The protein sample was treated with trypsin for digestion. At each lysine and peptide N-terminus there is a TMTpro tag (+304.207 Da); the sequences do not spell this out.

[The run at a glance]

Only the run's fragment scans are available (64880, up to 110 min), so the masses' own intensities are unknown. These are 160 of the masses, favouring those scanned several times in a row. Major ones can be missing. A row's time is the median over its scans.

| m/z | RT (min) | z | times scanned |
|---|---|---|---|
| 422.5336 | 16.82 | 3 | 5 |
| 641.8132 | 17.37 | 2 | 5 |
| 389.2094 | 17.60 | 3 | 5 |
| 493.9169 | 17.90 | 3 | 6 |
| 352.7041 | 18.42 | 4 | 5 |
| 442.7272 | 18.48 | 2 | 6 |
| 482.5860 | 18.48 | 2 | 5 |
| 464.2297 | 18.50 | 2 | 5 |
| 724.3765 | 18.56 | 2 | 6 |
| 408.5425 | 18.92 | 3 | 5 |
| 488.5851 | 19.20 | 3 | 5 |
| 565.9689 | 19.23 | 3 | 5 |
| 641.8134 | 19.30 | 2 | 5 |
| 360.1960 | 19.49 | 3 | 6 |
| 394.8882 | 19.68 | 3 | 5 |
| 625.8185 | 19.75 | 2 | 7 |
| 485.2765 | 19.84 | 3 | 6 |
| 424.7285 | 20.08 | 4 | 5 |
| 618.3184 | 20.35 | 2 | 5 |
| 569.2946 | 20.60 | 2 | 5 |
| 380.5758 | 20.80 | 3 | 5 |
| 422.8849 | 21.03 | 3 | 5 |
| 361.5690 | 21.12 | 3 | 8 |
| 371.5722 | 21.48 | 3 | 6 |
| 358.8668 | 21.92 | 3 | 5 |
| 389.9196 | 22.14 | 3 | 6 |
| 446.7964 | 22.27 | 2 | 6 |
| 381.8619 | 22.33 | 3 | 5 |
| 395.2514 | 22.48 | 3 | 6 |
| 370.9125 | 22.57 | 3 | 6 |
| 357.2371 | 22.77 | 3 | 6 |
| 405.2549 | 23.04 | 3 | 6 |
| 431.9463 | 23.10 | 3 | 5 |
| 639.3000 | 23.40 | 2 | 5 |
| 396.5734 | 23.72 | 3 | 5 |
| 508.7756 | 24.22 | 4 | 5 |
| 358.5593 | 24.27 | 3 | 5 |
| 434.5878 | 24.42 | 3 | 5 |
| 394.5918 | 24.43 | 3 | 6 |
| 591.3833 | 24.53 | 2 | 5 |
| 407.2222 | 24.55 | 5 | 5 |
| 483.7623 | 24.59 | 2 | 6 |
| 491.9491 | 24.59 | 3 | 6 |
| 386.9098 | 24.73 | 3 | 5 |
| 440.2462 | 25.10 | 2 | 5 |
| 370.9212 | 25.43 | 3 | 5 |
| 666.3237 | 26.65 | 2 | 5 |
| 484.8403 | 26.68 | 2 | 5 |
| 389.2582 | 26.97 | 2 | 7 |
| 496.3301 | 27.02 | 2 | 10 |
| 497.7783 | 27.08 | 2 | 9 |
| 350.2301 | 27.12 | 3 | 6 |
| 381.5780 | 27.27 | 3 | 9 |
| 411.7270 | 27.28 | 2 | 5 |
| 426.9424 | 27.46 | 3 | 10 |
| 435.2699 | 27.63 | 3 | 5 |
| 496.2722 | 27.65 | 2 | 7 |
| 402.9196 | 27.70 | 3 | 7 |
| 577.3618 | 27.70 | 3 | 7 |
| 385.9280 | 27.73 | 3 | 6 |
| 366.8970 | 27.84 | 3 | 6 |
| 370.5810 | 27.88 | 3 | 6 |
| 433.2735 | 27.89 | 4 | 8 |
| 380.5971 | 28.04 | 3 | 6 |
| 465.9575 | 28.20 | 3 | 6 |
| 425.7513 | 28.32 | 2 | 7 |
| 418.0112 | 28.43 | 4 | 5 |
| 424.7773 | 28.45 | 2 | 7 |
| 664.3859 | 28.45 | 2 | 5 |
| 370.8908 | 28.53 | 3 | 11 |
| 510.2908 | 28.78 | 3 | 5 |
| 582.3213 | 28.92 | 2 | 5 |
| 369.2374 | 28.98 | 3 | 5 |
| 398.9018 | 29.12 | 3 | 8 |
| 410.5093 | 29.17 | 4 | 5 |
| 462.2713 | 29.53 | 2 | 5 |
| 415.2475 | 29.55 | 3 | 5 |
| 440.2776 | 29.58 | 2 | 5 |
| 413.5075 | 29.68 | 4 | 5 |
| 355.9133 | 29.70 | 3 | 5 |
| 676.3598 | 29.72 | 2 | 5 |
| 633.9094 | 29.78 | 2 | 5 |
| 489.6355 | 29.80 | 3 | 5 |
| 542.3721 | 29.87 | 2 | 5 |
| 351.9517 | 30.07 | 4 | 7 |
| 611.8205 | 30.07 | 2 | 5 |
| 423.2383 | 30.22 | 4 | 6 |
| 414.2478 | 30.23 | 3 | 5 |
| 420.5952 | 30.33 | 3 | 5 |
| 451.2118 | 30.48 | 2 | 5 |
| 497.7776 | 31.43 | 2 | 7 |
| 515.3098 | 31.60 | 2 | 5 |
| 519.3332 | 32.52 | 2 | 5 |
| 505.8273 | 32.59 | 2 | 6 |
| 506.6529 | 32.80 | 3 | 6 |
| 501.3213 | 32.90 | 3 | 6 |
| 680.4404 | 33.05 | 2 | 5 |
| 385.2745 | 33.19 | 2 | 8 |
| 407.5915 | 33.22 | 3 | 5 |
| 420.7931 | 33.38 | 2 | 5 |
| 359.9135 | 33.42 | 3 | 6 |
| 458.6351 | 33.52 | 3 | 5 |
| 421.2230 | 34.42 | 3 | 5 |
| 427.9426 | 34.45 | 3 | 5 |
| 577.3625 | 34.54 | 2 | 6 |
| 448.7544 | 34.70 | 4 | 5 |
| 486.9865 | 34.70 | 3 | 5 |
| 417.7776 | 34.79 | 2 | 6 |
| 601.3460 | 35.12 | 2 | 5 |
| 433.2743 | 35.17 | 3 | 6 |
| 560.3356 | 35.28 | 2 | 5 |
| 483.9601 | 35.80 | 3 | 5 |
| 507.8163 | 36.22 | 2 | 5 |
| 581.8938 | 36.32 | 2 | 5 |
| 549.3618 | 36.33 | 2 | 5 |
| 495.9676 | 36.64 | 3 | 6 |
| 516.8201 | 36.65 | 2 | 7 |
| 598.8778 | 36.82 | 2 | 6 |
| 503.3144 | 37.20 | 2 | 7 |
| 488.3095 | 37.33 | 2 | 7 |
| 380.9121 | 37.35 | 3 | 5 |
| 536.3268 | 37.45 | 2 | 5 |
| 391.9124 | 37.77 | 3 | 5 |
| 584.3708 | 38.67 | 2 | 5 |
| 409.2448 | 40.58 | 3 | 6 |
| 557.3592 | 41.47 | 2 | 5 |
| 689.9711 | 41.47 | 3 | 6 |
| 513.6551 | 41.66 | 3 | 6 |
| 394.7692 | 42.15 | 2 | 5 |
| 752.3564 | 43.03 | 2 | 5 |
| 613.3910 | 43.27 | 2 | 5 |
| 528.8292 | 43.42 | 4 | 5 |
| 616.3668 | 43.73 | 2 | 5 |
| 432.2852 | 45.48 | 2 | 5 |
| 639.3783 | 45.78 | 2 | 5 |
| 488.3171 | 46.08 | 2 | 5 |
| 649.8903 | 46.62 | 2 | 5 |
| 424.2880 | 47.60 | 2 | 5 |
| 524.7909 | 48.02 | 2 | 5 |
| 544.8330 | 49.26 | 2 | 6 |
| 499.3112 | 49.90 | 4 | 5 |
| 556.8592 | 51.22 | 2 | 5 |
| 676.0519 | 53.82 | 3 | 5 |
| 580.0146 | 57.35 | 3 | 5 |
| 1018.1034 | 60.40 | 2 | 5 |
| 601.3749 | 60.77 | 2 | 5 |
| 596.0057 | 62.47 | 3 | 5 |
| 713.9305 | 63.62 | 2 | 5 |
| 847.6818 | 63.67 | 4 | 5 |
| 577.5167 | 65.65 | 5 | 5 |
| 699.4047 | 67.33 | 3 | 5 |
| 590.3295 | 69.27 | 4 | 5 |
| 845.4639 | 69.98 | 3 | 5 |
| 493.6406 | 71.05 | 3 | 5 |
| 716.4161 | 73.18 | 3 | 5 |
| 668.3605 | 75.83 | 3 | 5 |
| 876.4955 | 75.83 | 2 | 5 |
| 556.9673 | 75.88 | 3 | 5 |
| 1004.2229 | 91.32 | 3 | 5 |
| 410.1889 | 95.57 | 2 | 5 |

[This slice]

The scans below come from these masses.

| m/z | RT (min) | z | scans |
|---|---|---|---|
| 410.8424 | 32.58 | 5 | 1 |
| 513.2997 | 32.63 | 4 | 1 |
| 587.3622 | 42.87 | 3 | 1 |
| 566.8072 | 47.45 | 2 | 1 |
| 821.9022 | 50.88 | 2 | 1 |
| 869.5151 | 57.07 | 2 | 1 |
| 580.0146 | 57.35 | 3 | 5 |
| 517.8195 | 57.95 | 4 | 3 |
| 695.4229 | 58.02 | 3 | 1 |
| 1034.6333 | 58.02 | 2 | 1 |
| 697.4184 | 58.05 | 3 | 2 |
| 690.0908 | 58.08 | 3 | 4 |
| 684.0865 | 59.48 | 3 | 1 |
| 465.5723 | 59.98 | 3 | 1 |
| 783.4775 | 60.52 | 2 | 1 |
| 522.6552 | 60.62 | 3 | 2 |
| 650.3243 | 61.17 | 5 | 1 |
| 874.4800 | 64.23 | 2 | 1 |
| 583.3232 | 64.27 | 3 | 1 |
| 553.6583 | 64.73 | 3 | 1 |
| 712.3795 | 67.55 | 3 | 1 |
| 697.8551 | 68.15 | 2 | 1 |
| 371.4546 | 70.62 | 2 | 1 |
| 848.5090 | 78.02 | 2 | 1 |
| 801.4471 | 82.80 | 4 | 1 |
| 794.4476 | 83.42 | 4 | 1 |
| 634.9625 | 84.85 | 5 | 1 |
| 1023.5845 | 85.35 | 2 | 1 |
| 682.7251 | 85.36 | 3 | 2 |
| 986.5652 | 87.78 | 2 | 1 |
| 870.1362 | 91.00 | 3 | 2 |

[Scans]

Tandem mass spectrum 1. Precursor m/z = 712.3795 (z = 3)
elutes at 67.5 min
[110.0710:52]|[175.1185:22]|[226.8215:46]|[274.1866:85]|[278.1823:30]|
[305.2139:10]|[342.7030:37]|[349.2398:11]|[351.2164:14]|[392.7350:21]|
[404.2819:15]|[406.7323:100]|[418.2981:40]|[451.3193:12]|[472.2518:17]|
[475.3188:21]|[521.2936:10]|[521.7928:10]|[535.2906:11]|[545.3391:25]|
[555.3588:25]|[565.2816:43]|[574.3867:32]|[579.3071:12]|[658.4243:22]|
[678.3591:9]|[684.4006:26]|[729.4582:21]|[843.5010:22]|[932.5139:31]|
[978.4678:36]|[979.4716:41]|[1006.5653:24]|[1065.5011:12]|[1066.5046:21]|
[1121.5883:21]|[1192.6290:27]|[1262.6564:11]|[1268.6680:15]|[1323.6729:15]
Matched peaks:
m/z 406.73: b4++
m/z 274.19: y2
m/z 110.07: immonium H
m/z 565.28: b7++
m/z 418.30: b1
m/z 342.70: b3++
m/z 278.18: b2++
m/z 1192.63: y11
m/z 684.40: b3
m/z 555.36: b2
m/z 545.34: y5
m/z 1006.57: y9
m/z 175.12: y1
m/z 658.42: y6
m/z 843.50: y8
m/z 1121.59: y10
m/z 729.46: y7
m/z 472.25: b5++
m/z 1323.67: y12
m/z 305.21: intact tag
Proposed peptides:
* LHEQMADYNALGITVR (99%)

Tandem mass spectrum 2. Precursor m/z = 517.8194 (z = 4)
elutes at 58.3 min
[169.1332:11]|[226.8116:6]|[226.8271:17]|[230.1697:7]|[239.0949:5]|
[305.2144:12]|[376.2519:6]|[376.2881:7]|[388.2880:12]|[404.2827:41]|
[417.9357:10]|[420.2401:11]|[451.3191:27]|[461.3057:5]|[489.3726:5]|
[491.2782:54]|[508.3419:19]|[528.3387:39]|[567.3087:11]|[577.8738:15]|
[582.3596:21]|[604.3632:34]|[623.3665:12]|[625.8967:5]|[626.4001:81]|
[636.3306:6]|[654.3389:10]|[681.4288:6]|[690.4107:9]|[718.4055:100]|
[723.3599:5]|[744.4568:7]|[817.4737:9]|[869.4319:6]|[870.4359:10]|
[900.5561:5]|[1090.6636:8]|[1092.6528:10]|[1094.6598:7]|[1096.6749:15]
Matched peaks:
m/z 718.41: b4
m/z 626.40: y6++
m/z 491.28: b2
m/z 528.34: y4++
m/z 604.36: b3
m/z 451.32: y1
m/z 508.34: y2
m/z 577.87: y5++
m/z 305.21: intact tag
m/z 623.37: y3
m/z 417.94: y6+++
m/z 817.47: b5
m/z 690.41: a4
m/z 744.46: internal PVKD
m/z 376.25: b1
Proposed peptides:
* ADLNVPVKDGK (99%)

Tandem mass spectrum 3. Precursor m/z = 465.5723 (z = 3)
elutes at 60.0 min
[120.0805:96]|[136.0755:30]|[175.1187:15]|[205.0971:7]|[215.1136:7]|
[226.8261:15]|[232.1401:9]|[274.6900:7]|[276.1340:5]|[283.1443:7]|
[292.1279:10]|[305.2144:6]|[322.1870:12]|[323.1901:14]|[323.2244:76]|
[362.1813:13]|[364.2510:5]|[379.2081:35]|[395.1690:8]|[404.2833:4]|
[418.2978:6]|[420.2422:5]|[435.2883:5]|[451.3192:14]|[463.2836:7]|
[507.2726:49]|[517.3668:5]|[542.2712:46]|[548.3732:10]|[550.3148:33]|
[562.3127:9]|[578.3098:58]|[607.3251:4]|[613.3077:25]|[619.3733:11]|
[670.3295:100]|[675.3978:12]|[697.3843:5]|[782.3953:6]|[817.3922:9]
Matched peaks:
m/z 670.33: y6
m/z 120.08: immonium F
m/z 578.31: b3
m/z 507.27: b2
m/z 542.27: y4
m/z 379.21: y3
m/z 550.31: a3
m/z 136.08: immonium Y
m/z 613.31: y5
m/z 175.12: y1
m/z 362.18: y3-NH3
m/z 292.13: internal GAY
m/z 232.14: y2
m/z 817.39: y7
m/z 205.10: internal FG
m/z 215.11: y2-NH3
m/z 305.21: intact tag
m/z 782.40: b5
m/z 276.13: internal AFG
m/z 420.24: b1
Proposed peptides:
* DSAFGAYFGR (99%)

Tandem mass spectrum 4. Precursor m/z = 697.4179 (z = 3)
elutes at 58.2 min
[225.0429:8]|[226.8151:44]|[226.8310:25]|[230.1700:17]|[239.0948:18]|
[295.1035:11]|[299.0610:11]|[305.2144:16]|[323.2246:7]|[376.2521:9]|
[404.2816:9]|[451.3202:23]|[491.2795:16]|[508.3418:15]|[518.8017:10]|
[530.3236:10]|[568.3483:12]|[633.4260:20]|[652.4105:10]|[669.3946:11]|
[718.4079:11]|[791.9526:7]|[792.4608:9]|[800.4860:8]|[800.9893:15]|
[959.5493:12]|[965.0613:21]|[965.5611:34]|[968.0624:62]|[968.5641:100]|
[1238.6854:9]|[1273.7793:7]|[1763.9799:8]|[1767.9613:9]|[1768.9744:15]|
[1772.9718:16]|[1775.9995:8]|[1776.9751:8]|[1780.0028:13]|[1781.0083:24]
Relative to scan 2, this peptide measures about 21.98 Da heavier. Shared peaks include scan 2's b1, b2, b4, y1 and y2.
Matched peaks:
m/z 451.32: y1
m/z 305.21: intact tag
m/z 491.28: b2
m/z 508.34: y2
m/z 800.99: y9++ M+1
m/z 718.41: b4
m/z 530.32: y4-H2O++
m/z 792.46: b9++ M+1
m/z 376.25: b1
m/z 800.49: y9++
m/z 1273.78: y6
m/z 791.95: b9++
Proposed peptides:
* ADLNVPVKDGK + a sodium ion in place of a proton (+21.982 Da) (site open) (90%)

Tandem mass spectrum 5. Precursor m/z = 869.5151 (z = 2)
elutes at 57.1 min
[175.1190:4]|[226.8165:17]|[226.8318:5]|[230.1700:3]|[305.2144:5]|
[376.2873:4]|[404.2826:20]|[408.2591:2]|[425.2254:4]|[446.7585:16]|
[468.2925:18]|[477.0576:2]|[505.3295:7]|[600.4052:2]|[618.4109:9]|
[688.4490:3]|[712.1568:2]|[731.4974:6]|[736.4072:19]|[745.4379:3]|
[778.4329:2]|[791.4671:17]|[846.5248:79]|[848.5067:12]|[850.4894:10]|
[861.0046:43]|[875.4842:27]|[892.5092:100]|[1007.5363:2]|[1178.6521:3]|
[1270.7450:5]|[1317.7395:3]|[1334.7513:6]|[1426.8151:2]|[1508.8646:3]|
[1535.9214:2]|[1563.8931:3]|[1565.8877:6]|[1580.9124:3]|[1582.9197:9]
Matched peaks:
m/z 892.51: y8
m/z 846.52: b5
m/z 861.00: precursor-NH3++
m/z 875.48: y8-NH3
m/z 404.28: b1
m/z 468.29: y4
m/z 446.76: y8++
m/z 618.41: b3
m/z 505.33: b2
m/z 731.50: b4
m/z 1334.75: y12
m/z 1270.75: b9
m/z 305.21: intact tag
m/z 376.29: a1
m/z 175.12: y1
m/z 425.23: internal PNGR
m/z 778.43: y7-NH3
m/z 600.41: b3-H2O
m/z 1007.54: y9
Proposed peptides:
* VTIIDPNGRPPVR (99%)

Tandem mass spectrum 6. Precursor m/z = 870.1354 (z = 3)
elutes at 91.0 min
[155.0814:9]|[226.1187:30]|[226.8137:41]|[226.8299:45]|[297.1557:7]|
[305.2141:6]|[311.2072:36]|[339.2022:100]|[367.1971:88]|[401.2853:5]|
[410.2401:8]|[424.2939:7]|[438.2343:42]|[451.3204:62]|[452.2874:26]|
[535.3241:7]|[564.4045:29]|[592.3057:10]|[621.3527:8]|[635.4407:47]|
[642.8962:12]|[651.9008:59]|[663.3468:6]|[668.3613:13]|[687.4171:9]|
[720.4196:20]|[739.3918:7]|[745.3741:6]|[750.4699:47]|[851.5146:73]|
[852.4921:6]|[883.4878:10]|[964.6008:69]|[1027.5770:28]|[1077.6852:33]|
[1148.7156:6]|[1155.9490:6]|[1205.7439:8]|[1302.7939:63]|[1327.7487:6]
Matched peaks:
m/z 1027.58: y9
m/z 720.42: b4
m/z 883.49: b5
m/z 621.35: b3
m/z 305.21: intact tag
m/z 401.29: y3
Proposed peptides:
* STQVYGQDVWLPAETLDLIR (90%)

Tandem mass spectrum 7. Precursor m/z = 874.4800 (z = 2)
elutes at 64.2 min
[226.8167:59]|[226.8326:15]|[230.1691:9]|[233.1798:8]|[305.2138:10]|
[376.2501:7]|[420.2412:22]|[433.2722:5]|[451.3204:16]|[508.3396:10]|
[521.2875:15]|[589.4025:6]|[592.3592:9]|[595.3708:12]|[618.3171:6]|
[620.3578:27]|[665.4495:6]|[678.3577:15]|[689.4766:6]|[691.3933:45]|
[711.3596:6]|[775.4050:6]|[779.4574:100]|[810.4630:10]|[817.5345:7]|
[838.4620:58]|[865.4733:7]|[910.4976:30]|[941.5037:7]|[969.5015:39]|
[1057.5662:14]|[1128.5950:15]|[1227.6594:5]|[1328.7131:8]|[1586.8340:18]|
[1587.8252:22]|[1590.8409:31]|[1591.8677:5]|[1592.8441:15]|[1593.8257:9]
Matched peaks:
m/z 779.46: y5
m/z 838.46: b5
m/z 691.39: b4
m/z 969.50: b6
m/z 910.50: y6
m/z 620.36: b3
m/z 420.24: b1
m/z 451.32: y1
m/z 521.29: b2
m/z 1128.60: y8
m/z 1057.57: y7
m/z 595.37: y3
m/z 508.34: y2
m/z 305.21: intact tag
m/z 810.46: a5
m/z 592.36: a3
m/z 1328.71: y10
m/z 865.47: precursor-H2O++
m/z 941.50: a6
m/z 1227.66: y9
Proposed peptides:
* DTVAFMPSSGK (99%)

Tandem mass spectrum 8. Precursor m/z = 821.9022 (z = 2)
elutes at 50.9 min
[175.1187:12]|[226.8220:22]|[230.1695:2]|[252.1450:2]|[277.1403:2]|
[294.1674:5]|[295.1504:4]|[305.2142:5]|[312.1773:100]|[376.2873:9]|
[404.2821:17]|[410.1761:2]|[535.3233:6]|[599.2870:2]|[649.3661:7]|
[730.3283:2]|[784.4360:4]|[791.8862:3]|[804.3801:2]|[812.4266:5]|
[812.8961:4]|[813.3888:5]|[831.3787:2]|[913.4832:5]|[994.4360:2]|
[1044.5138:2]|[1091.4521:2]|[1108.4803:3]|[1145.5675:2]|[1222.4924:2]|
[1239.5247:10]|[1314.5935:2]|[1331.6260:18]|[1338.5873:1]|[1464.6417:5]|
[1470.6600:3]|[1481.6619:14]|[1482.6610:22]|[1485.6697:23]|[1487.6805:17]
Matched peaks:
m/z 312.18: y2
m/z 1331.63: b9
m/z 404.28: b1
m/z 175.12: y1
m/z 1239.52: y10
m/z 376.29: a1
m/z 649.37: b3
m/z 535.32: b2
m/z 812.43: b4
m/z 813.39: precursor-NH3++
m/z 294.17: y2-H2O
m/z 305.21: intact tag
m/z 913.48: b5
m/z 812.90: precursor-H2O++
m/z 784.44: a4
m/z 295.15: y2-NH3
m/z 1108.48: y9
m/z 1145.57: b7
m/z 410.18: y3-NH3
m/z 730.33: y6
m/z 831.38: y7
m/z 1314.59: b9-NH3
m/z 1044.51: b6
m/z 1222.49: y10-NH3
m/z 1091.45: y9-NH3
m/z 599.29: y5
m/z 994.44: y8
Proposed peptides:
* VMNYTMTADHR (99%)

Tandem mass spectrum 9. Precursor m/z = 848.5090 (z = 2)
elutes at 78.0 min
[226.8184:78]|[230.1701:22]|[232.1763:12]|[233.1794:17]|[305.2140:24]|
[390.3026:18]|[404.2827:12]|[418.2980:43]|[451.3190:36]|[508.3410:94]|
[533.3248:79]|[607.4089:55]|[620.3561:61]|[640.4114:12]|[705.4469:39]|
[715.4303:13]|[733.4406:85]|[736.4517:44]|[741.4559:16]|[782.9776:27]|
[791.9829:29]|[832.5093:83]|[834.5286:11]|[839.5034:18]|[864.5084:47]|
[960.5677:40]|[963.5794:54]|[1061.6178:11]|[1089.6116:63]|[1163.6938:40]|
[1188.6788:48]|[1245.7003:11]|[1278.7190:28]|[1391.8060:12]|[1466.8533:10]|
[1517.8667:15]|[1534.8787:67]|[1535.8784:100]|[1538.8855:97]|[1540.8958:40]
Matched peaks:
m/z 508.34: y2
m/z 733.44: b4
m/z 832.51: b5
m/z 533.32: b2
m/z 1089.61: b7
m/z 620.36: b3
m/z 607.41: y3
m/z 963.58: y6
m/z 1188.68: b8
m/z 864.51: y5
m/z 736.45: y4
m/z 418.30: b1
m/z 1163.69: y8
m/z 960.57: b6
m/z 705.45: a4
m/z 451.32: y1
m/z 1278.72: y9
m/z 305.21: intact tag
m/z 839.50: precursor-H2O++
m/z 390.30: a1
m/z 715.43: b4-H2O
m/z 1061.62: a7
m/z 1245.70: b9
Proposed peptides:
* LDSIVQEVGK (99%)

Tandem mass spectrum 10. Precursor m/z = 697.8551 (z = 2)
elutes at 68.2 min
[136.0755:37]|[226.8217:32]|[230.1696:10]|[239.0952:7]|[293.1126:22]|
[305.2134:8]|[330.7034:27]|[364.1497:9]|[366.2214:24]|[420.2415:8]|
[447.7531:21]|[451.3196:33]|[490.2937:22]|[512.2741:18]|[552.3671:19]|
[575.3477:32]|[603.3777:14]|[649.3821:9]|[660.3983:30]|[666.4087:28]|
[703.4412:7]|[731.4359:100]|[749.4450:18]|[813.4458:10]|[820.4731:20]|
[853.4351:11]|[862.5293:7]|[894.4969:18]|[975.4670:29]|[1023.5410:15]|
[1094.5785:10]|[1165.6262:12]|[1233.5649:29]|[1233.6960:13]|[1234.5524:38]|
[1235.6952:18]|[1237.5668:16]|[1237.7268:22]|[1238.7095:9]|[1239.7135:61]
Matched peaks:
m/z 136.08: immonium Y
m/z 975.47: y9
m/z 853.44: b6
m/z 305.21: intact tag
m/z 420.24: b1
Proposed peptides:
* DSAFGAYFGR (45%)
* other (55%)

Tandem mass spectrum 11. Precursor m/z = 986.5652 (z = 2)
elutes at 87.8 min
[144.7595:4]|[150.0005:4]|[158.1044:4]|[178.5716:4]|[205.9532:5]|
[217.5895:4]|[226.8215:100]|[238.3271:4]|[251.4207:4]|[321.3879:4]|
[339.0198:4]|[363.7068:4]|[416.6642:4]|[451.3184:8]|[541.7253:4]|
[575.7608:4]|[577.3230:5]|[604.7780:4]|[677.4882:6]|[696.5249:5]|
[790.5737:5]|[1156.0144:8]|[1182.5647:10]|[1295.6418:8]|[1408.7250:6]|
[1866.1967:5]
Matched peaks:
m/z 1182.56: b8
m/z 451.32: y1
m/z 1295.64: b9
m/z 677.49: y3
m/z 1408.73: b10
m/z 790.57: y4
m/z 577.32: b3
Proposed peptides:
* ANSLDFDDLLLK (90%)

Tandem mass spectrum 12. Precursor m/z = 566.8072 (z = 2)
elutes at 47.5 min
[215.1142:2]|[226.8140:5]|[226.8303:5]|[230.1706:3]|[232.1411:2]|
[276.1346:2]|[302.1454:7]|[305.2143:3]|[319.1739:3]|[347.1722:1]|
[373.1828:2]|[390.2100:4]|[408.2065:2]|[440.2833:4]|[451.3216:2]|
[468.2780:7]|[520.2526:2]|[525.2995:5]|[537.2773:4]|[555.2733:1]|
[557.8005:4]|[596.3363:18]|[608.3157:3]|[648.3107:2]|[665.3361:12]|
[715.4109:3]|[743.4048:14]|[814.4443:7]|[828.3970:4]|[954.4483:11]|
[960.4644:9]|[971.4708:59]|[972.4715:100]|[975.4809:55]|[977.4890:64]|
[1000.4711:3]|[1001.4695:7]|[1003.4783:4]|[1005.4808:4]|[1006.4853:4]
Matched peaks:
m/z 596.34: b3
m/z 743.40: b4
m/z 665.34: y7
m/z 814.44: b5
m/z 468.28: b1
m/z 302.15: y3-NH3
m/z 525.30: b2
m/z 537.28: y5
m/z 440.28: a1
m/z 557.80: precursor-H2O++
m/z 390.21: y4
m/z 305.21: intact tag
m/z 715.41: a4
m/z 319.17: y3
m/z 608.32: y6
m/z 215.11: y2-NH3
m/z 276.13: internal GAF
m/z 373.18: y4-NH3
m/z 648.31: y7-NH3
m/z 232.14: y2
m/z 520.25: y5-NH3
m/z 347.17: internal GAFA
Proposed peptides:
* YGAFASGR (99%)

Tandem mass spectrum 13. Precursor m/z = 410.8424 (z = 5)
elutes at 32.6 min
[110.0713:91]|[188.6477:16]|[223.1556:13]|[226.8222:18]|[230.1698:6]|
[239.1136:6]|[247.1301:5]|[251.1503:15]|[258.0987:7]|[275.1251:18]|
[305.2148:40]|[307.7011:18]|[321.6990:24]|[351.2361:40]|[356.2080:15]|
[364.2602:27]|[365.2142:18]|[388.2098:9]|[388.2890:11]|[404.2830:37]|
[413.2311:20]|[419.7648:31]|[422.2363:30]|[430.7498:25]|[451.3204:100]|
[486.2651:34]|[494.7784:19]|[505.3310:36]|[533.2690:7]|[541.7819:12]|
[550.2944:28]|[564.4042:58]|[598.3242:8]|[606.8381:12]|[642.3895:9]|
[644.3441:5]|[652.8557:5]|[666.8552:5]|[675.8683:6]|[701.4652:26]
Matched peaks:
m/z 451.32: y1
m/z 110.07: immonium H
m/z 564.40: y2
m/z 351.24: y3++
m/z 305.21: intact tag
m/z 404.28: b1
m/z 505.33: b2
m/z 486.27: b6++
m/z 419.76: y4++
m/z 422.24: b5++
m/z 550.29: b7++
m/z 701.47: y3
m/z 321.70: b3++
m/z 413.23: b5-H2O++
m/z 365.21: b4++
m/z 275.13: internal HH
m/z 356.21: b4-H2O++
m/z 251.15: internal IH
m/z 223.16: internal IH-CO
m/z 541.78: b7-NH3++
m/z 606.84: b8++
m/z 642.39: b3
m/z 388.21: internal IHH
m/z 598.32: b8-NH3++
m/z 239.11: internal TH
m/z 247.13: internal HH-CO
m/z 666.86: b9-NH3++
Proposed peptides:
* VTHSNQQIHHIK (99%)

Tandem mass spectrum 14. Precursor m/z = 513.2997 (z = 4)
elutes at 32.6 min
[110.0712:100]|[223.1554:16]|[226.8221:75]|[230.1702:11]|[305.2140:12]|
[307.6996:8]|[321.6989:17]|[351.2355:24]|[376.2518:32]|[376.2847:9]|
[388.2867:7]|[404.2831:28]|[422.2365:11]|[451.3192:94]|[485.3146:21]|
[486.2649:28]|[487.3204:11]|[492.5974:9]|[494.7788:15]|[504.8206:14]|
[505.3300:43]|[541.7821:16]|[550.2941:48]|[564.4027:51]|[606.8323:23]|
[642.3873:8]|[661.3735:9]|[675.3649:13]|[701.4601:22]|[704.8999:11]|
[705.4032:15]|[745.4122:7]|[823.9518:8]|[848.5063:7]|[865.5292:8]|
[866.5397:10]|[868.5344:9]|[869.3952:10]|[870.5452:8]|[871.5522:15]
The same neutral mass as scan 13, in a different charge state and at about the same time. Shared peaks include scan 13's b5++, b6++, b7++, b8++, y1, y2, y3 and y3++.
Matched peaks:
m/z 110.07: immonium H
m/z 451.32: y1
m/z 564.40: y2
m/z 550.29: b7++
m/z 505.33: b2
m/z 404.28: b1
m/z 486.26: b6++
m/z 351.24: y3++
m/z 606.83: b8++
m/z 701.46: y3
m/z 321.70: b3++
m/z 541.78: b7-NH3++
m/z 705.40: y9++ M+1
m/z 675.36: b9++
m/z 305.21: intact tag
m/z 422.24: b5++
m/z 704.90: y9++
m/z 487.32: b2-H2O
m/z 376.28: a1
m/z 823.95: y11++
m/z 642.39: b3
Proposed peptides:
* VTHSNQQIHHIK (99%)

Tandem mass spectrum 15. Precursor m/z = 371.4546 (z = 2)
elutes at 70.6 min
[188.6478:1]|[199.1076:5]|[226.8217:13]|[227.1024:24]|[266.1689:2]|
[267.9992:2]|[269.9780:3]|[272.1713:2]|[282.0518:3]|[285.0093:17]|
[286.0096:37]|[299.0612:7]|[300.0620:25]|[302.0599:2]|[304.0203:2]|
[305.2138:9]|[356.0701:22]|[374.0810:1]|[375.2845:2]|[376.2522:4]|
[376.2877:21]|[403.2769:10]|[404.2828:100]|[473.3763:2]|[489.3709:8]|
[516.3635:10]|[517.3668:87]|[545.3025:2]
Matched peaks: -
Proposed peptides: unidentified

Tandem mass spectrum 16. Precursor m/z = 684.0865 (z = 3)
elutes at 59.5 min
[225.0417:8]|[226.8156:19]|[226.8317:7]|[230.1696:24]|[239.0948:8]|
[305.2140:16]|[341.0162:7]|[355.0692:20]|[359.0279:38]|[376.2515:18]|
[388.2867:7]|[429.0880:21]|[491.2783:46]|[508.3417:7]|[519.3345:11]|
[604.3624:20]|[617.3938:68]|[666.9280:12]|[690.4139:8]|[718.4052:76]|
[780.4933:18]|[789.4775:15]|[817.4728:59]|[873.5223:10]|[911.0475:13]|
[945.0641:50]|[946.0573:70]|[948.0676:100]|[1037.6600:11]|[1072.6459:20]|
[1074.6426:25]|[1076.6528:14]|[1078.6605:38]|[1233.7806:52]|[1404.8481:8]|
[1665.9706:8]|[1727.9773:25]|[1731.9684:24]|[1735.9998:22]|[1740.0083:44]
Relative to scan 2, the neutral mass is about 18.01 Da lighter. Recurring here: that scan's b1, b2, b3, b4, b5 and y2. Moved by the same mass, divided by the ion's charge: that scan's y4++ to 519.33, y6++ to 617.39.
Matched peaks:
m/z 718.41: b4
m/z 617.39: y6++
m/z 817.47: b5
m/z 1233.78: y6
m/z 491.28: b2
m/z 604.36: b3
m/z 376.25: b1
m/z 780.49: y9++
m/z 305.21: intact tag
m/z 789.48: a5
m/z 666.93: y7++
m/z 1037.66: y4
m/z 519.33: y4++
m/z 690.41: a4
m/z 508.34: y2
Proposed peptides:
* ADLNVPVKD(-h2o)GK (90%)

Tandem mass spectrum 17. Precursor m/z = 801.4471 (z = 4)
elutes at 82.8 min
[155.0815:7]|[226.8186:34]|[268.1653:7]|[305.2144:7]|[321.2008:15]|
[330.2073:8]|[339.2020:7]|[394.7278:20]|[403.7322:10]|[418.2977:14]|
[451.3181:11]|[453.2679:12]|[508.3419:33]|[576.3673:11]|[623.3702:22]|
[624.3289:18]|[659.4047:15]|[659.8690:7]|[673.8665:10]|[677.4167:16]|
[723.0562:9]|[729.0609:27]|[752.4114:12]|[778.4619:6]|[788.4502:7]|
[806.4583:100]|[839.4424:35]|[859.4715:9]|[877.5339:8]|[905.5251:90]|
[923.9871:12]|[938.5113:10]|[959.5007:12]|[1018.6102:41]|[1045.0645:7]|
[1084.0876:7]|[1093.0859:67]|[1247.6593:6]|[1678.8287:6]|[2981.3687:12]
Matched peaks:
m/z 806.46: b5
m/z 905.53: b6
m/z 1093.09: y14++
m/z 1018.61: b7
m/z 839.44: y5
m/z 508.34: y2
m/z 729.06: y14+++
m/z 623.37: y3
m/z 677.42: b4
m/z 659.40: b4-H2O
m/z 418.30: b1
m/z 752.41: y4
m/z 923.99: y10++
m/z 959.50: y11++
m/z 451.32: y1
m/z 576.37: b3
m/z 938.51: y6
m/z 859.47: y9++
m/z 877.53: a6
m/z 339.20: internal PGLA
m/z 1084.09: y14-H2O++
m/z 268.17: internal IPG
m/z 788.45: b5-H2O
m/z 155.08: internal PG
m/z 305.21: intact tag
m/z 778.46: a5
Proposed peptides:
* IGTTEVIPGLAEKW(diox)EVSEDGK (85%)
* other (15%)

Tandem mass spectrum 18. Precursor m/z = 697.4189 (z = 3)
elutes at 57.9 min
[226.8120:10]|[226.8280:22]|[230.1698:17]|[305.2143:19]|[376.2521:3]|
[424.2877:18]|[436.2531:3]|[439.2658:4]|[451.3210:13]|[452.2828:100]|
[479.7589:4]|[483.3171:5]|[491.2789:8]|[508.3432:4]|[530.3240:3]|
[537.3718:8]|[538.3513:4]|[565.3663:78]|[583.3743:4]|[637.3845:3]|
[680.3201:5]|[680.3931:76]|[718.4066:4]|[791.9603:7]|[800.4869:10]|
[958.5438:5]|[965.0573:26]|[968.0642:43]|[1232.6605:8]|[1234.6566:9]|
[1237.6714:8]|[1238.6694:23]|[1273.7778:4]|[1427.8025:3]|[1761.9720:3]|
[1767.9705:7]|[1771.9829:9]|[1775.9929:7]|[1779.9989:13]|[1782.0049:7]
Matched peaks:
m/z 305.21: intact tag
m/z 451.32: y1
m/z 800.49: y9++
m/z 491.28: b2
m/z 791.96: b9++
m/z 1273.78: y6
m/z 508.34: y2
m/z 718.41: b4
m/z 637.38: y6++
m/z 376.25: b1
m/z 530.32: y4-H2O++
Proposed peptides:
* ADLNVPVKDGK with a sodium ion in place of a proton (+21.982 Da); the site is not settled (40%)
* other (60%)

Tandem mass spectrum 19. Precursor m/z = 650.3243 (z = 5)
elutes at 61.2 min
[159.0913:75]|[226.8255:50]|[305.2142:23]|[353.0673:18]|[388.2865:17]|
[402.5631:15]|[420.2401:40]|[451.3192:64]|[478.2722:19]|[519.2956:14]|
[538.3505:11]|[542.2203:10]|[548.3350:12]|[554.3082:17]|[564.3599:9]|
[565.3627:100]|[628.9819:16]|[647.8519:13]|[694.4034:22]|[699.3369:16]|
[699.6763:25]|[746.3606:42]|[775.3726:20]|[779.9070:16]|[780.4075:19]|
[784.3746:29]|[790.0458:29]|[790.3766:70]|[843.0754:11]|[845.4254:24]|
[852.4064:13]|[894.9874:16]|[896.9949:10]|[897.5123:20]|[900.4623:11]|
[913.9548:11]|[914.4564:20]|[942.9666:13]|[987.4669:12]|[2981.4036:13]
Matched peaks:
m/z 565.36: y2
m/z 159.09: immonium W
m/z 790.38: b19+++ M+1
m/z 451.32: y1
m/z 420.24: b1
m/z 790.05: b19+++
m/z 699.68: b16+++ M+1
m/z 845.43: b12++
m/z 305.21: intact tag
m/z 694.40: y3
m/z 914.46: b13++ M+1
m/z 780.41: b11++ M+1
m/z 779.91: b11++
m/z 699.34: b16+++
m/z 519.30: b7++
m/z 647.85: b9++
m/z 548.34: y2-NH3
m/z 913.95: b13++
Proposed peptides:
* DLRPGGHWAYTMHGPDGTNWENK (99%)

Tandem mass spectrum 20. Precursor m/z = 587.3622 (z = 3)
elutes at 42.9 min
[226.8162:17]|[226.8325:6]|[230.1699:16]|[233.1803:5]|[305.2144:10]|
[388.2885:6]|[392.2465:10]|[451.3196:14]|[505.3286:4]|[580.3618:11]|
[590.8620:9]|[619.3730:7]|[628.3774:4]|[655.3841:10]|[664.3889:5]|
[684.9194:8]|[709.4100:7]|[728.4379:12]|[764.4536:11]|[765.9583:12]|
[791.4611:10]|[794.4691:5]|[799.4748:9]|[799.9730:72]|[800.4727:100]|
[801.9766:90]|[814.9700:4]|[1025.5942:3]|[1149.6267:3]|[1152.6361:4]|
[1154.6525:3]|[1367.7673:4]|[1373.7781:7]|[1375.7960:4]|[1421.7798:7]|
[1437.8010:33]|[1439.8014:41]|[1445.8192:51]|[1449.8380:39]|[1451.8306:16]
Matched peaks:
m/z 451.32: y1
m/z 580.36: y2
m/z 305.21: intact tag
m/z 392.25: b1
m/z 655.38: b6++
m/z 590.86: b5++
m/z 684.92: y6++
m/z 619.37: b3
m/z 709.41: y3
m/z 505.33: b2
m/z 628.38: y5++
Proposed peptides:
* SLNKEEK (90%)

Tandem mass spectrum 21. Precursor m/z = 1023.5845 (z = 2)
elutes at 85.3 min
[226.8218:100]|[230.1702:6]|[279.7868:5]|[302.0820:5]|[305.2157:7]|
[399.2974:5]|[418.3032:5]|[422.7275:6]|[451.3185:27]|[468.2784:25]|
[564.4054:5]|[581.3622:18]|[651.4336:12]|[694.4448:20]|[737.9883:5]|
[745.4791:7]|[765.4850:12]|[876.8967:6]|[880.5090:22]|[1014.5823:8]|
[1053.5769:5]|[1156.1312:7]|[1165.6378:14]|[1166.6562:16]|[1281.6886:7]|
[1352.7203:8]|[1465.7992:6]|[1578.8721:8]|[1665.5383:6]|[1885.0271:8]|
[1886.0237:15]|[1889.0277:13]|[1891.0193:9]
Matched peaks:
m/z 451.32: y1
m/z 468.28: b1
m/z 880.51: b5
m/z 694.44: b3
m/z 581.36: b2
m/z 1166.66: y8
m/z 1165.64: b8
m/z 651.43: y3
m/z 765.49: b4
m/z 1352.72: y10
m/z 1014.58: precursor-H2O++
m/z 1578.87: y12
m/z 305.22: intact tag
m/z 1281.69: y9
m/z 1465.80: y11
m/z 1053.58: y7
m/z 564.41: y2
Proposed peptides:
* YLLADLGDTESLK (99%)

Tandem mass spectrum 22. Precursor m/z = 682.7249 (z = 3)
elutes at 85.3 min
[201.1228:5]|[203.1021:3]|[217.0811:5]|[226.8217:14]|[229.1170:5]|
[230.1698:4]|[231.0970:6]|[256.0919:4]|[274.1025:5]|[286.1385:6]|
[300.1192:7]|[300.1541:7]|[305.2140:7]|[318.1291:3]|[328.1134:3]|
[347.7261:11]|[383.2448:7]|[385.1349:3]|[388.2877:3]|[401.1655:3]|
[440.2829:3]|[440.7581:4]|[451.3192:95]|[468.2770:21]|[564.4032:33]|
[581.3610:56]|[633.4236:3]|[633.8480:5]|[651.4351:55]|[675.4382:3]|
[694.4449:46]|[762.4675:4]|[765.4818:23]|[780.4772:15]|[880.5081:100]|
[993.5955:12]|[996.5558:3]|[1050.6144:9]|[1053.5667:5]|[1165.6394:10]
Same neutral mass as scan 21, in a different charge state and at about the same time. Recurring here: scan 21's b3, b4, b5, b8, y1, y2, y3 and y7.
Matched peaks:
m/z 880.51: b5
m/z 451.32: y1
m/z 581.36: b2
m/z 651.44: y3
m/z 694.44: b3
m/z 564.40: y2
m/z 765.48: b4
m/z 468.28: b1
m/z 780.48: y4
m/z 993.60: b6
m/z 1165.64: b8
m/z 1050.61: b7
m/z 305.21: intact tag
m/z 300.15: internal LAD
m/z 300.12: internal TES-H2O
m/z 286.14: internal DLG
m/z 231.10: internal TE
m/z 217.08: internal DT
m/z 201.12: internal SL
m/z 1053.57: y7
m/z 274.10: internal GDT
m/z 229.12: internal DL
m/z 256.09: internal GDT-H2O
m/z 762.47: y4-H2O
m/z 633.42: y3-H2O
m/z 203.10: internal TE-CO
m/z 318.13: internal TES
m/z 440.28: a1
m/z 401.17: internal DLGD
m/z 996.56: y6
Proposed peptides:
* YLLADLGDTESLK (99%)

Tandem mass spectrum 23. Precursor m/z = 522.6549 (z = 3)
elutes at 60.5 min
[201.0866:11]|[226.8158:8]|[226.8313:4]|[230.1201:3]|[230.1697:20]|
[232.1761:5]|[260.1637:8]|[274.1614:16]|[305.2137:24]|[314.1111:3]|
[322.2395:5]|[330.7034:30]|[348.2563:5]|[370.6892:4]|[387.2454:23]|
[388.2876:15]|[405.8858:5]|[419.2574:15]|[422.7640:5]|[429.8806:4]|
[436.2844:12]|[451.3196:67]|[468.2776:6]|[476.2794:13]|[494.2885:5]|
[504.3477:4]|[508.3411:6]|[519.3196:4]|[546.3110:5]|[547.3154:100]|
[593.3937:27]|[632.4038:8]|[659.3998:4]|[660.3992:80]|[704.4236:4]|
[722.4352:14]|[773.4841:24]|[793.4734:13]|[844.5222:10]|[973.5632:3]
Matched peaks:
m/z 547.32: b2
m/z 660.40: b3
m/z 451.32: y1
m/z 593.39: y3
m/z 305.21: intact tag
m/z 773.48: b4
m/z 419.26: b1
m/z 722.44: y4
m/z 793.47: y5
m/z 201.09: internal AE
m/z 844.52: b5
m/z 632.40: a3
m/z 704.42: y4-H2O
m/z 519.32: a2
m/z 504.35: y2-H2O
m/z 973.56: b6
Proposed peptides:
* NQLLAEAAK (99%)

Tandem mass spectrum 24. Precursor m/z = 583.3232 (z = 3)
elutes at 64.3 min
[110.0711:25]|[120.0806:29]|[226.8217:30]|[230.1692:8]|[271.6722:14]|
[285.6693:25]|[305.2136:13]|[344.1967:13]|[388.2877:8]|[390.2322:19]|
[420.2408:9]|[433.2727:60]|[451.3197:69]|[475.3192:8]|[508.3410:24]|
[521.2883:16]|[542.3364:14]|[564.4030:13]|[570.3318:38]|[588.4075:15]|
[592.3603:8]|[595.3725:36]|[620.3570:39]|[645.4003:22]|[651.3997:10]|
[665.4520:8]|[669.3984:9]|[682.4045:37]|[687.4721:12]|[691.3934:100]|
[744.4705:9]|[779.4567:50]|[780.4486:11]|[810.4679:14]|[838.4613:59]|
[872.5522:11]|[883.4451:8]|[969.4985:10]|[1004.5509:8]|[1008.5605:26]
The same neutral mass as scan 7, in a different charge state and at about the same time. The peaks in common include that scan's b3, b4, b5, b6, y1, y2, y3 and y5.
Matched peaks:
m/z 691.39: b4
m/z 451.32: y1
m/z 838.46: b5
m/z 779.46: y5
m/z 620.36: b3
m/z 682.40: y4
m/z 595.37: y3
m/z 120.08: immonium F
m/z 508.34: y2
m/z 390.23: y5++
m/z 521.29: b2
m/z 810.47: a5
m/z 305.21: intact tag
m/z 969.50: b6
m/z 420.24: b1
m/z 592.36: a3
Proposed peptides:
* DTVAFMPSSGK (99%)
Probably co-isolated: QHVPVFVTDEMVGHK/4 at m/z 583.57, with b2 570.33, y3 645.40, b3 669.40, y4 744.47, y6 1004.55

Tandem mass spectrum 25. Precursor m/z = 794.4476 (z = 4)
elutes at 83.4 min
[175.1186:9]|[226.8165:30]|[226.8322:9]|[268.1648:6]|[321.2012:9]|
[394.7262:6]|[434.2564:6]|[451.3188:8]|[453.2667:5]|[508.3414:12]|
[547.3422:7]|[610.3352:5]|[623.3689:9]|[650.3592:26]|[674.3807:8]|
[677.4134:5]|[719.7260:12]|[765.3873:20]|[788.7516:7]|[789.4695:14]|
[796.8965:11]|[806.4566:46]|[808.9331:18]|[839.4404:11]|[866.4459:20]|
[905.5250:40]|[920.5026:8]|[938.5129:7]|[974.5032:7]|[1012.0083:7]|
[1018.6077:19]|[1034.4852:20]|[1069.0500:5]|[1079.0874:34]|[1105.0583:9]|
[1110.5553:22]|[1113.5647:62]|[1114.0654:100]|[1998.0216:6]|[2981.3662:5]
Matched peaks:
m/z 806.46: b5
m/z 905.53: b6
m/z 1079.09: y14++
m/z 1018.61: b7
m/z 508.34: y2
m/z 719.73: y14+++
m/z 839.44: y5
m/z 623.37: y3
m/z 920.50: y6-H2O
m/z 451.32: y1
m/z 938.51: y6
m/z 268.16: internal IPG
m/z 677.41: b4
Proposed peptides:
* IGTTEVIPGLAEKW(kyn)EVSEDGK (35%)
* other (65%)

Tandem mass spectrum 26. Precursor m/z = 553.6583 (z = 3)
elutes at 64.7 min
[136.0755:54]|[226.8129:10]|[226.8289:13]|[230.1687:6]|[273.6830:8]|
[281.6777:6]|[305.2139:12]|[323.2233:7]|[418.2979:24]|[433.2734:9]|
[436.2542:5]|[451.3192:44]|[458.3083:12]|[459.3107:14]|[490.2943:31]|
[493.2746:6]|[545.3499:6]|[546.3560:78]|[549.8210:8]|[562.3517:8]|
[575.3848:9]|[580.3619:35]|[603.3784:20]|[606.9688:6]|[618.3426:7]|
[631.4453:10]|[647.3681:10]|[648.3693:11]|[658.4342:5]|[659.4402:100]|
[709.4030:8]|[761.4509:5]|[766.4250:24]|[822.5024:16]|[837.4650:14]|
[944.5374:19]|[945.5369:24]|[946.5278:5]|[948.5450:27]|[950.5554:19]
Matched peaks:
m/z 659.44: b3
m/z 546.36: b2
m/z 136.08: immonium Y
m/z 451.32: y1
m/z 580.36: y2
m/z 418.30: b1
m/z 766.43: y4
m/z 950.56: b6
m/z 822.50: b4
m/z 837.47: y5
m/z 305.21: intact tag
m/z 631.45: a3
m/z 709.40: y3
m/z 562.35: y2-H2O
m/z 281.68: y2-H2O++
Proposed peptides:
* LQLYAGEEK (99%)

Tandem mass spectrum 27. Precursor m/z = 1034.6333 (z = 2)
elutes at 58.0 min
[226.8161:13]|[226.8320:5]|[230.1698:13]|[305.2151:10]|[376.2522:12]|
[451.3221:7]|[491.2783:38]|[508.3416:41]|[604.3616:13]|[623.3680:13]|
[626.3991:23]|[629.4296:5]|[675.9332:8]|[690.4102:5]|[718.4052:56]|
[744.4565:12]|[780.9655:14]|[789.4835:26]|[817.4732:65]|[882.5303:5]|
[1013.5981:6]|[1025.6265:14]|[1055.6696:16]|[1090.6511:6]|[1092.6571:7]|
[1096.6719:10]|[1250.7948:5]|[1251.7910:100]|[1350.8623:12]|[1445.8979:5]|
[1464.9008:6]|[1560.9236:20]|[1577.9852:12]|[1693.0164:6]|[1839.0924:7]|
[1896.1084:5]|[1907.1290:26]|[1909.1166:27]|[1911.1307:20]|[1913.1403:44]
The same neutral mass as scan 2, at another charge and at about the same time. Shared peaks include scan 2's b2, b3, b4, b5, y1, y2, y3 and y6++.
Matched peaks:
m/z 1251.79: y6
m/z 817.47: b5
m/z 718.41: b4
m/z 508.34: y2
m/z 491.28: b2
m/z 789.48: a5
m/z 626.40: y6++
m/z 1560.92: b9
m/z 1055.67: y4
m/z 780.97: b9++
m/z 1025.63: precursor-H2O++
m/z 604.36: b3
m/z 623.37: y3
m/z 744.46: internal PVKD
m/z 1577.99: y9
m/z 376.25: b1
m/z 1350.86: y7
m/z 305.22: intact tag
m/z 675.93: y7++
m/z 451.32: y1
m/z 1464.90: y8
m/z 1693.02: y10
m/z 1013.60: b7
m/z 690.41: a4
m/z 629.43: internal PVK
m/z 1445.90: b8
Proposed peptides:
* ADLNVPVKDGK (99%)

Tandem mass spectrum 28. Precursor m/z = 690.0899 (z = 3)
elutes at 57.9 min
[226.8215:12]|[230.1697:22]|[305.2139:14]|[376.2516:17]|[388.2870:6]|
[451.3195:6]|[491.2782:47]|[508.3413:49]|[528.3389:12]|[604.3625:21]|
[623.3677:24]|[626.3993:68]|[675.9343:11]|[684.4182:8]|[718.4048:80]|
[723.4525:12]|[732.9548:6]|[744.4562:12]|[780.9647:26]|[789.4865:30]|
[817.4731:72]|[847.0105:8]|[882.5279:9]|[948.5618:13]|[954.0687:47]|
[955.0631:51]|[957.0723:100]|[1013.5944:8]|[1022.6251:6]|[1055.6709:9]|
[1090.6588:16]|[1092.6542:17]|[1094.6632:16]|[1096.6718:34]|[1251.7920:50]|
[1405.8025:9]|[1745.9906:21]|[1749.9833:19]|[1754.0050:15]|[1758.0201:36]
Same neutral mass as scan 2, in a different charge state and at about the same time. The peaks in common include scan 2's b3, b4, b5, y1, y2, y3, y4++ and y6++.
Matched peaks:
m/z 718.40: b4
m/z 817.47: b5
m/z 626.40: y6++
m/z 1251.79: y6
m/z 508.34: y2
m/z 491.28: b2
m/z 780.96: b9++
m/z 623.37: y3
m/z 604.36: b3
m/z 376.25: b1
m/z 305.21: intact tag
m/z 744.46: internal PVKD
m/z 723.45: b8++
m/z 528.34: y4++
m/z 675.93: y7++
m/z 1055.67: y4
m/z 1013.59: b7
m/z 684.42: precursor-NH3+++
m/z 847.01: y10++
m/z 732.95: y8++
m/z 451.32: y1
Proposed peptides:
* ADLNVPVKDGK (99%)

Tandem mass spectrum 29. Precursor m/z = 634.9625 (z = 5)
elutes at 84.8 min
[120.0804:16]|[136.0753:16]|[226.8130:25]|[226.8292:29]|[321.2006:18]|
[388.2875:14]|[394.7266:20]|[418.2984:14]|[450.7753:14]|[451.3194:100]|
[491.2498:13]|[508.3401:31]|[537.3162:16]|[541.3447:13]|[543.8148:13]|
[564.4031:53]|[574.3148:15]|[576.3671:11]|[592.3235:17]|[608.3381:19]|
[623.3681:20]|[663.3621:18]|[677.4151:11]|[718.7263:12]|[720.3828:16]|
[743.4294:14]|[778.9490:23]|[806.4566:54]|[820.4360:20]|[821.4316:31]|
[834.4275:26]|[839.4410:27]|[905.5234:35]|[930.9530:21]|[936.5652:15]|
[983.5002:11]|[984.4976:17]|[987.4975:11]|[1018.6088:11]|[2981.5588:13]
Relative to scan 17, the neutral mass is about 31.98 Da lighter. Recurring here: that scan's b4, b5, b6, b7, y1, y2, y3 and y5.
Matched peaks:
m/z 451.32: y1
m/z 806.46: b5
m/z 905.52: b6
m/z 821.43: y5-H2O
m/z 508.34: y2
m/z 839.44: y5
m/z 623.37: y3
m/z 418.30: b1
m/z 576.37: b3
m/z 677.42: b4
m/z 1018.61: b7
Proposed peptides:
* IGTTEVIPGLAEKWEVSEDGK (99%)
Probably co-isolated: EASAGNFADLLAHSDGLIK/4 at m/z 635.10, with y2 564.40, b3 592.32, b4 663.36, b5 720.38, b6 834.43, y6 936.57

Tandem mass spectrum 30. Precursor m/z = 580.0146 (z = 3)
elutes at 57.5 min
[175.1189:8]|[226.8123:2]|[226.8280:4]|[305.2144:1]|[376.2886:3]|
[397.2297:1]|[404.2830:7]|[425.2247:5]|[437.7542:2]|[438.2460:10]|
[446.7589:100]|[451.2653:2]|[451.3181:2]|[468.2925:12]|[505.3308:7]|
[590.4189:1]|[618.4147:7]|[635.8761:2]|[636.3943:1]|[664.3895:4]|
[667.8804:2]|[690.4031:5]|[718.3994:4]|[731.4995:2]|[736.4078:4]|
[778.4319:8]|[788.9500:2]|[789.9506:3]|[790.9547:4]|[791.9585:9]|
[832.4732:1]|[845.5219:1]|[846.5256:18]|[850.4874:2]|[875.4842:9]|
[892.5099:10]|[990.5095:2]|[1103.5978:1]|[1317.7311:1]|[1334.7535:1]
Same neutral mass as scan 5, at another charge and at about the same time. Shared peaks include that scan's b3, b4, b5, y1, y4, y8, y8++ and y12.
Matched peaks:
m/z 446.76: y8++
m/z 846.53: b5
m/z 468.29: y4
m/z 438.25: y8-NH3++
m/z 892.51: y8
m/z 875.48: y8-NH3
m/z 175.12: y1
m/z 778.43: y7-NH3
m/z 505.33: b2
m/z 404.28: b1
m/z 618.41: b3
m/z 425.22: internal PNGR
m/z 664.39: y6-NH3
m/z 376.29: a1
m/z 451.27: y4-NH3
m/z 731.50: b4
m/z 667.88: y12++
m/z 990.51: y9-NH3
m/z 635.88: b9++
m/z 590.42: a3
m/z 305.21: intact tag
m/z 1317.73: y12-NH3
m/z 1103.60: y10-NH3
m/z 1334.75: y12
Proposed peptides:
* VTIIDPNGRPPVR (99%)

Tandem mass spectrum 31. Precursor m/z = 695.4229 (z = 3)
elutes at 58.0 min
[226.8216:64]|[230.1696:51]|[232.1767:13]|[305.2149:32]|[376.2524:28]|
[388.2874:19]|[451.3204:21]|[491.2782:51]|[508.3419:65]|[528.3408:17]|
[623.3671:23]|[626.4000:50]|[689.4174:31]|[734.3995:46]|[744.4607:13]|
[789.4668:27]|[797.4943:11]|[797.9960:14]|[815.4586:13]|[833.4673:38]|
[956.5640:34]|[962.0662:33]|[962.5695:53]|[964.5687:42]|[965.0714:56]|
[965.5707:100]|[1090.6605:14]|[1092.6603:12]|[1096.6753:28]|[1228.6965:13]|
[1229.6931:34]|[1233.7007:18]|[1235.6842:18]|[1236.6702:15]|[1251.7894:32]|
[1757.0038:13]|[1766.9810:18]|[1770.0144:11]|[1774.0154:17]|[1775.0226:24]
Matched peaks: -
Proposed peptides: not identified

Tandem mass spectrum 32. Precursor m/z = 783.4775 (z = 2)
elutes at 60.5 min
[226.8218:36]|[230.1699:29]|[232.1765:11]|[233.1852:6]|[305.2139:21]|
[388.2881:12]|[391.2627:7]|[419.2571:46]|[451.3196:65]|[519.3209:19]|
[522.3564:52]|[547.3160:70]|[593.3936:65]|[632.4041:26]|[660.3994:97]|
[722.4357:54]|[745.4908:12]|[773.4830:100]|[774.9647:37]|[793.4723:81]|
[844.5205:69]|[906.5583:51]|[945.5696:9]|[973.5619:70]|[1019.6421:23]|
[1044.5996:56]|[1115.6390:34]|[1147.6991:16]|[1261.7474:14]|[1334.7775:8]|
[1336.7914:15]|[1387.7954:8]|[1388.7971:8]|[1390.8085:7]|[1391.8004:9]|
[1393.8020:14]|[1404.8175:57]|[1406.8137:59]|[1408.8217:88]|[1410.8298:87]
The same neutral mass as scan 23, at another charge and at about the same time. Recurring here: that scan's b3, b4, b5, b6, y1, y3, y4 and y5.
Matched peaks:
m/z 773.48: b4
m/z 660.40: b3
m/z 793.47: y5
m/z 547.32: b2
m/z 973.56: b6
m/z 844.52: b5
m/z 593.39: y3
m/z 451.32: y1
m/z 1044.60: b7
m/z 722.44: y4
m/z 522.36: y2
m/z 906.56: y6
m/z 419.26: b1
m/z 774.96: precursor-NH3++
m/z 1115.64: b8
m/z 632.40: a3
m/z 1019.64: y7
m/z 305.21: intact tag
m/z 519.32: a2
m/z 1147.70: y8
m/z 745.49: a4
m/z 945.57: a6
m/z 391.26: a1
Proposed peptides:
* NQLLAEAAK (99%)

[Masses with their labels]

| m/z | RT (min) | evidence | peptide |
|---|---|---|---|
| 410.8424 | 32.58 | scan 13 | VTHSNQQIHHIK |
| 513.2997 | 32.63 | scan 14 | VTHSNQQIHHIK |
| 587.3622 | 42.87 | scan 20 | SLNKEEK |
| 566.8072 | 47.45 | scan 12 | YGAFASGR |
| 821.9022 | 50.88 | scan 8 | VMNYTMTADHR |
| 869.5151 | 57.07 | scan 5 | VTIIDPNGRPPVR |
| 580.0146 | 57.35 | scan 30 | VTIIDPNGRPPVR |
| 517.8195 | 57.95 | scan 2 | ADLNVPVKDGK |
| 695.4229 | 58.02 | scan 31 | unlabelled |
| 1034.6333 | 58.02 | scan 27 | ADLNVPVKDGK |
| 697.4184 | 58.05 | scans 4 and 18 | ADLNVPVKDGK with a sodium ion in place of a proton (+21.982 Da); the site is not settled |
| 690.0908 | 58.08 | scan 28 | ADLNVPVKDGK |
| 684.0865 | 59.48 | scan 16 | ADLNVPVKD(-h2o)GK |
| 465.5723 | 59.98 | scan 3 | DSAFGAYFGR |
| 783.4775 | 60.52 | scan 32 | NQLLAEAAK |
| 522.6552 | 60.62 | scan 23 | NQLLAEAAK |
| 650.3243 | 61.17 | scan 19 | DLRPGGHWAYTMHGPDGTNWENK |
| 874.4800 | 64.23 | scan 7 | DTVAFMPSSGK |
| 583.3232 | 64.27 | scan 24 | DTVAFMPSSGK |
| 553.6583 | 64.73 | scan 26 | LQLYAGEEK |
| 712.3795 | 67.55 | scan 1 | LHEQMADYNALGITVR |
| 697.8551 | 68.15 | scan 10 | DSAFGAYFGR (only a guess) |
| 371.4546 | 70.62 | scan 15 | unlabelled |
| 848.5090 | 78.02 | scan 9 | LDSIVQEVGK |
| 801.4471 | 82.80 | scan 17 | IGTTEVIPGLAEKW(diox)EVSEDGK |
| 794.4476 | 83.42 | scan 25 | IGTTEVIPGLAEKW(kyn)EVSEDGK (only a guess) |
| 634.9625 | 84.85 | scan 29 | IGTTEVIPGLAEKWEVSEDGK |
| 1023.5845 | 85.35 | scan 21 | YLLADLGDTESLK |
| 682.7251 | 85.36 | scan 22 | YLLADLGDTESLK |
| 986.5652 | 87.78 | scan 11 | ANSLDFDDLLLK |
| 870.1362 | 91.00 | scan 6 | STQVYGQDVWLPAETLDLIR |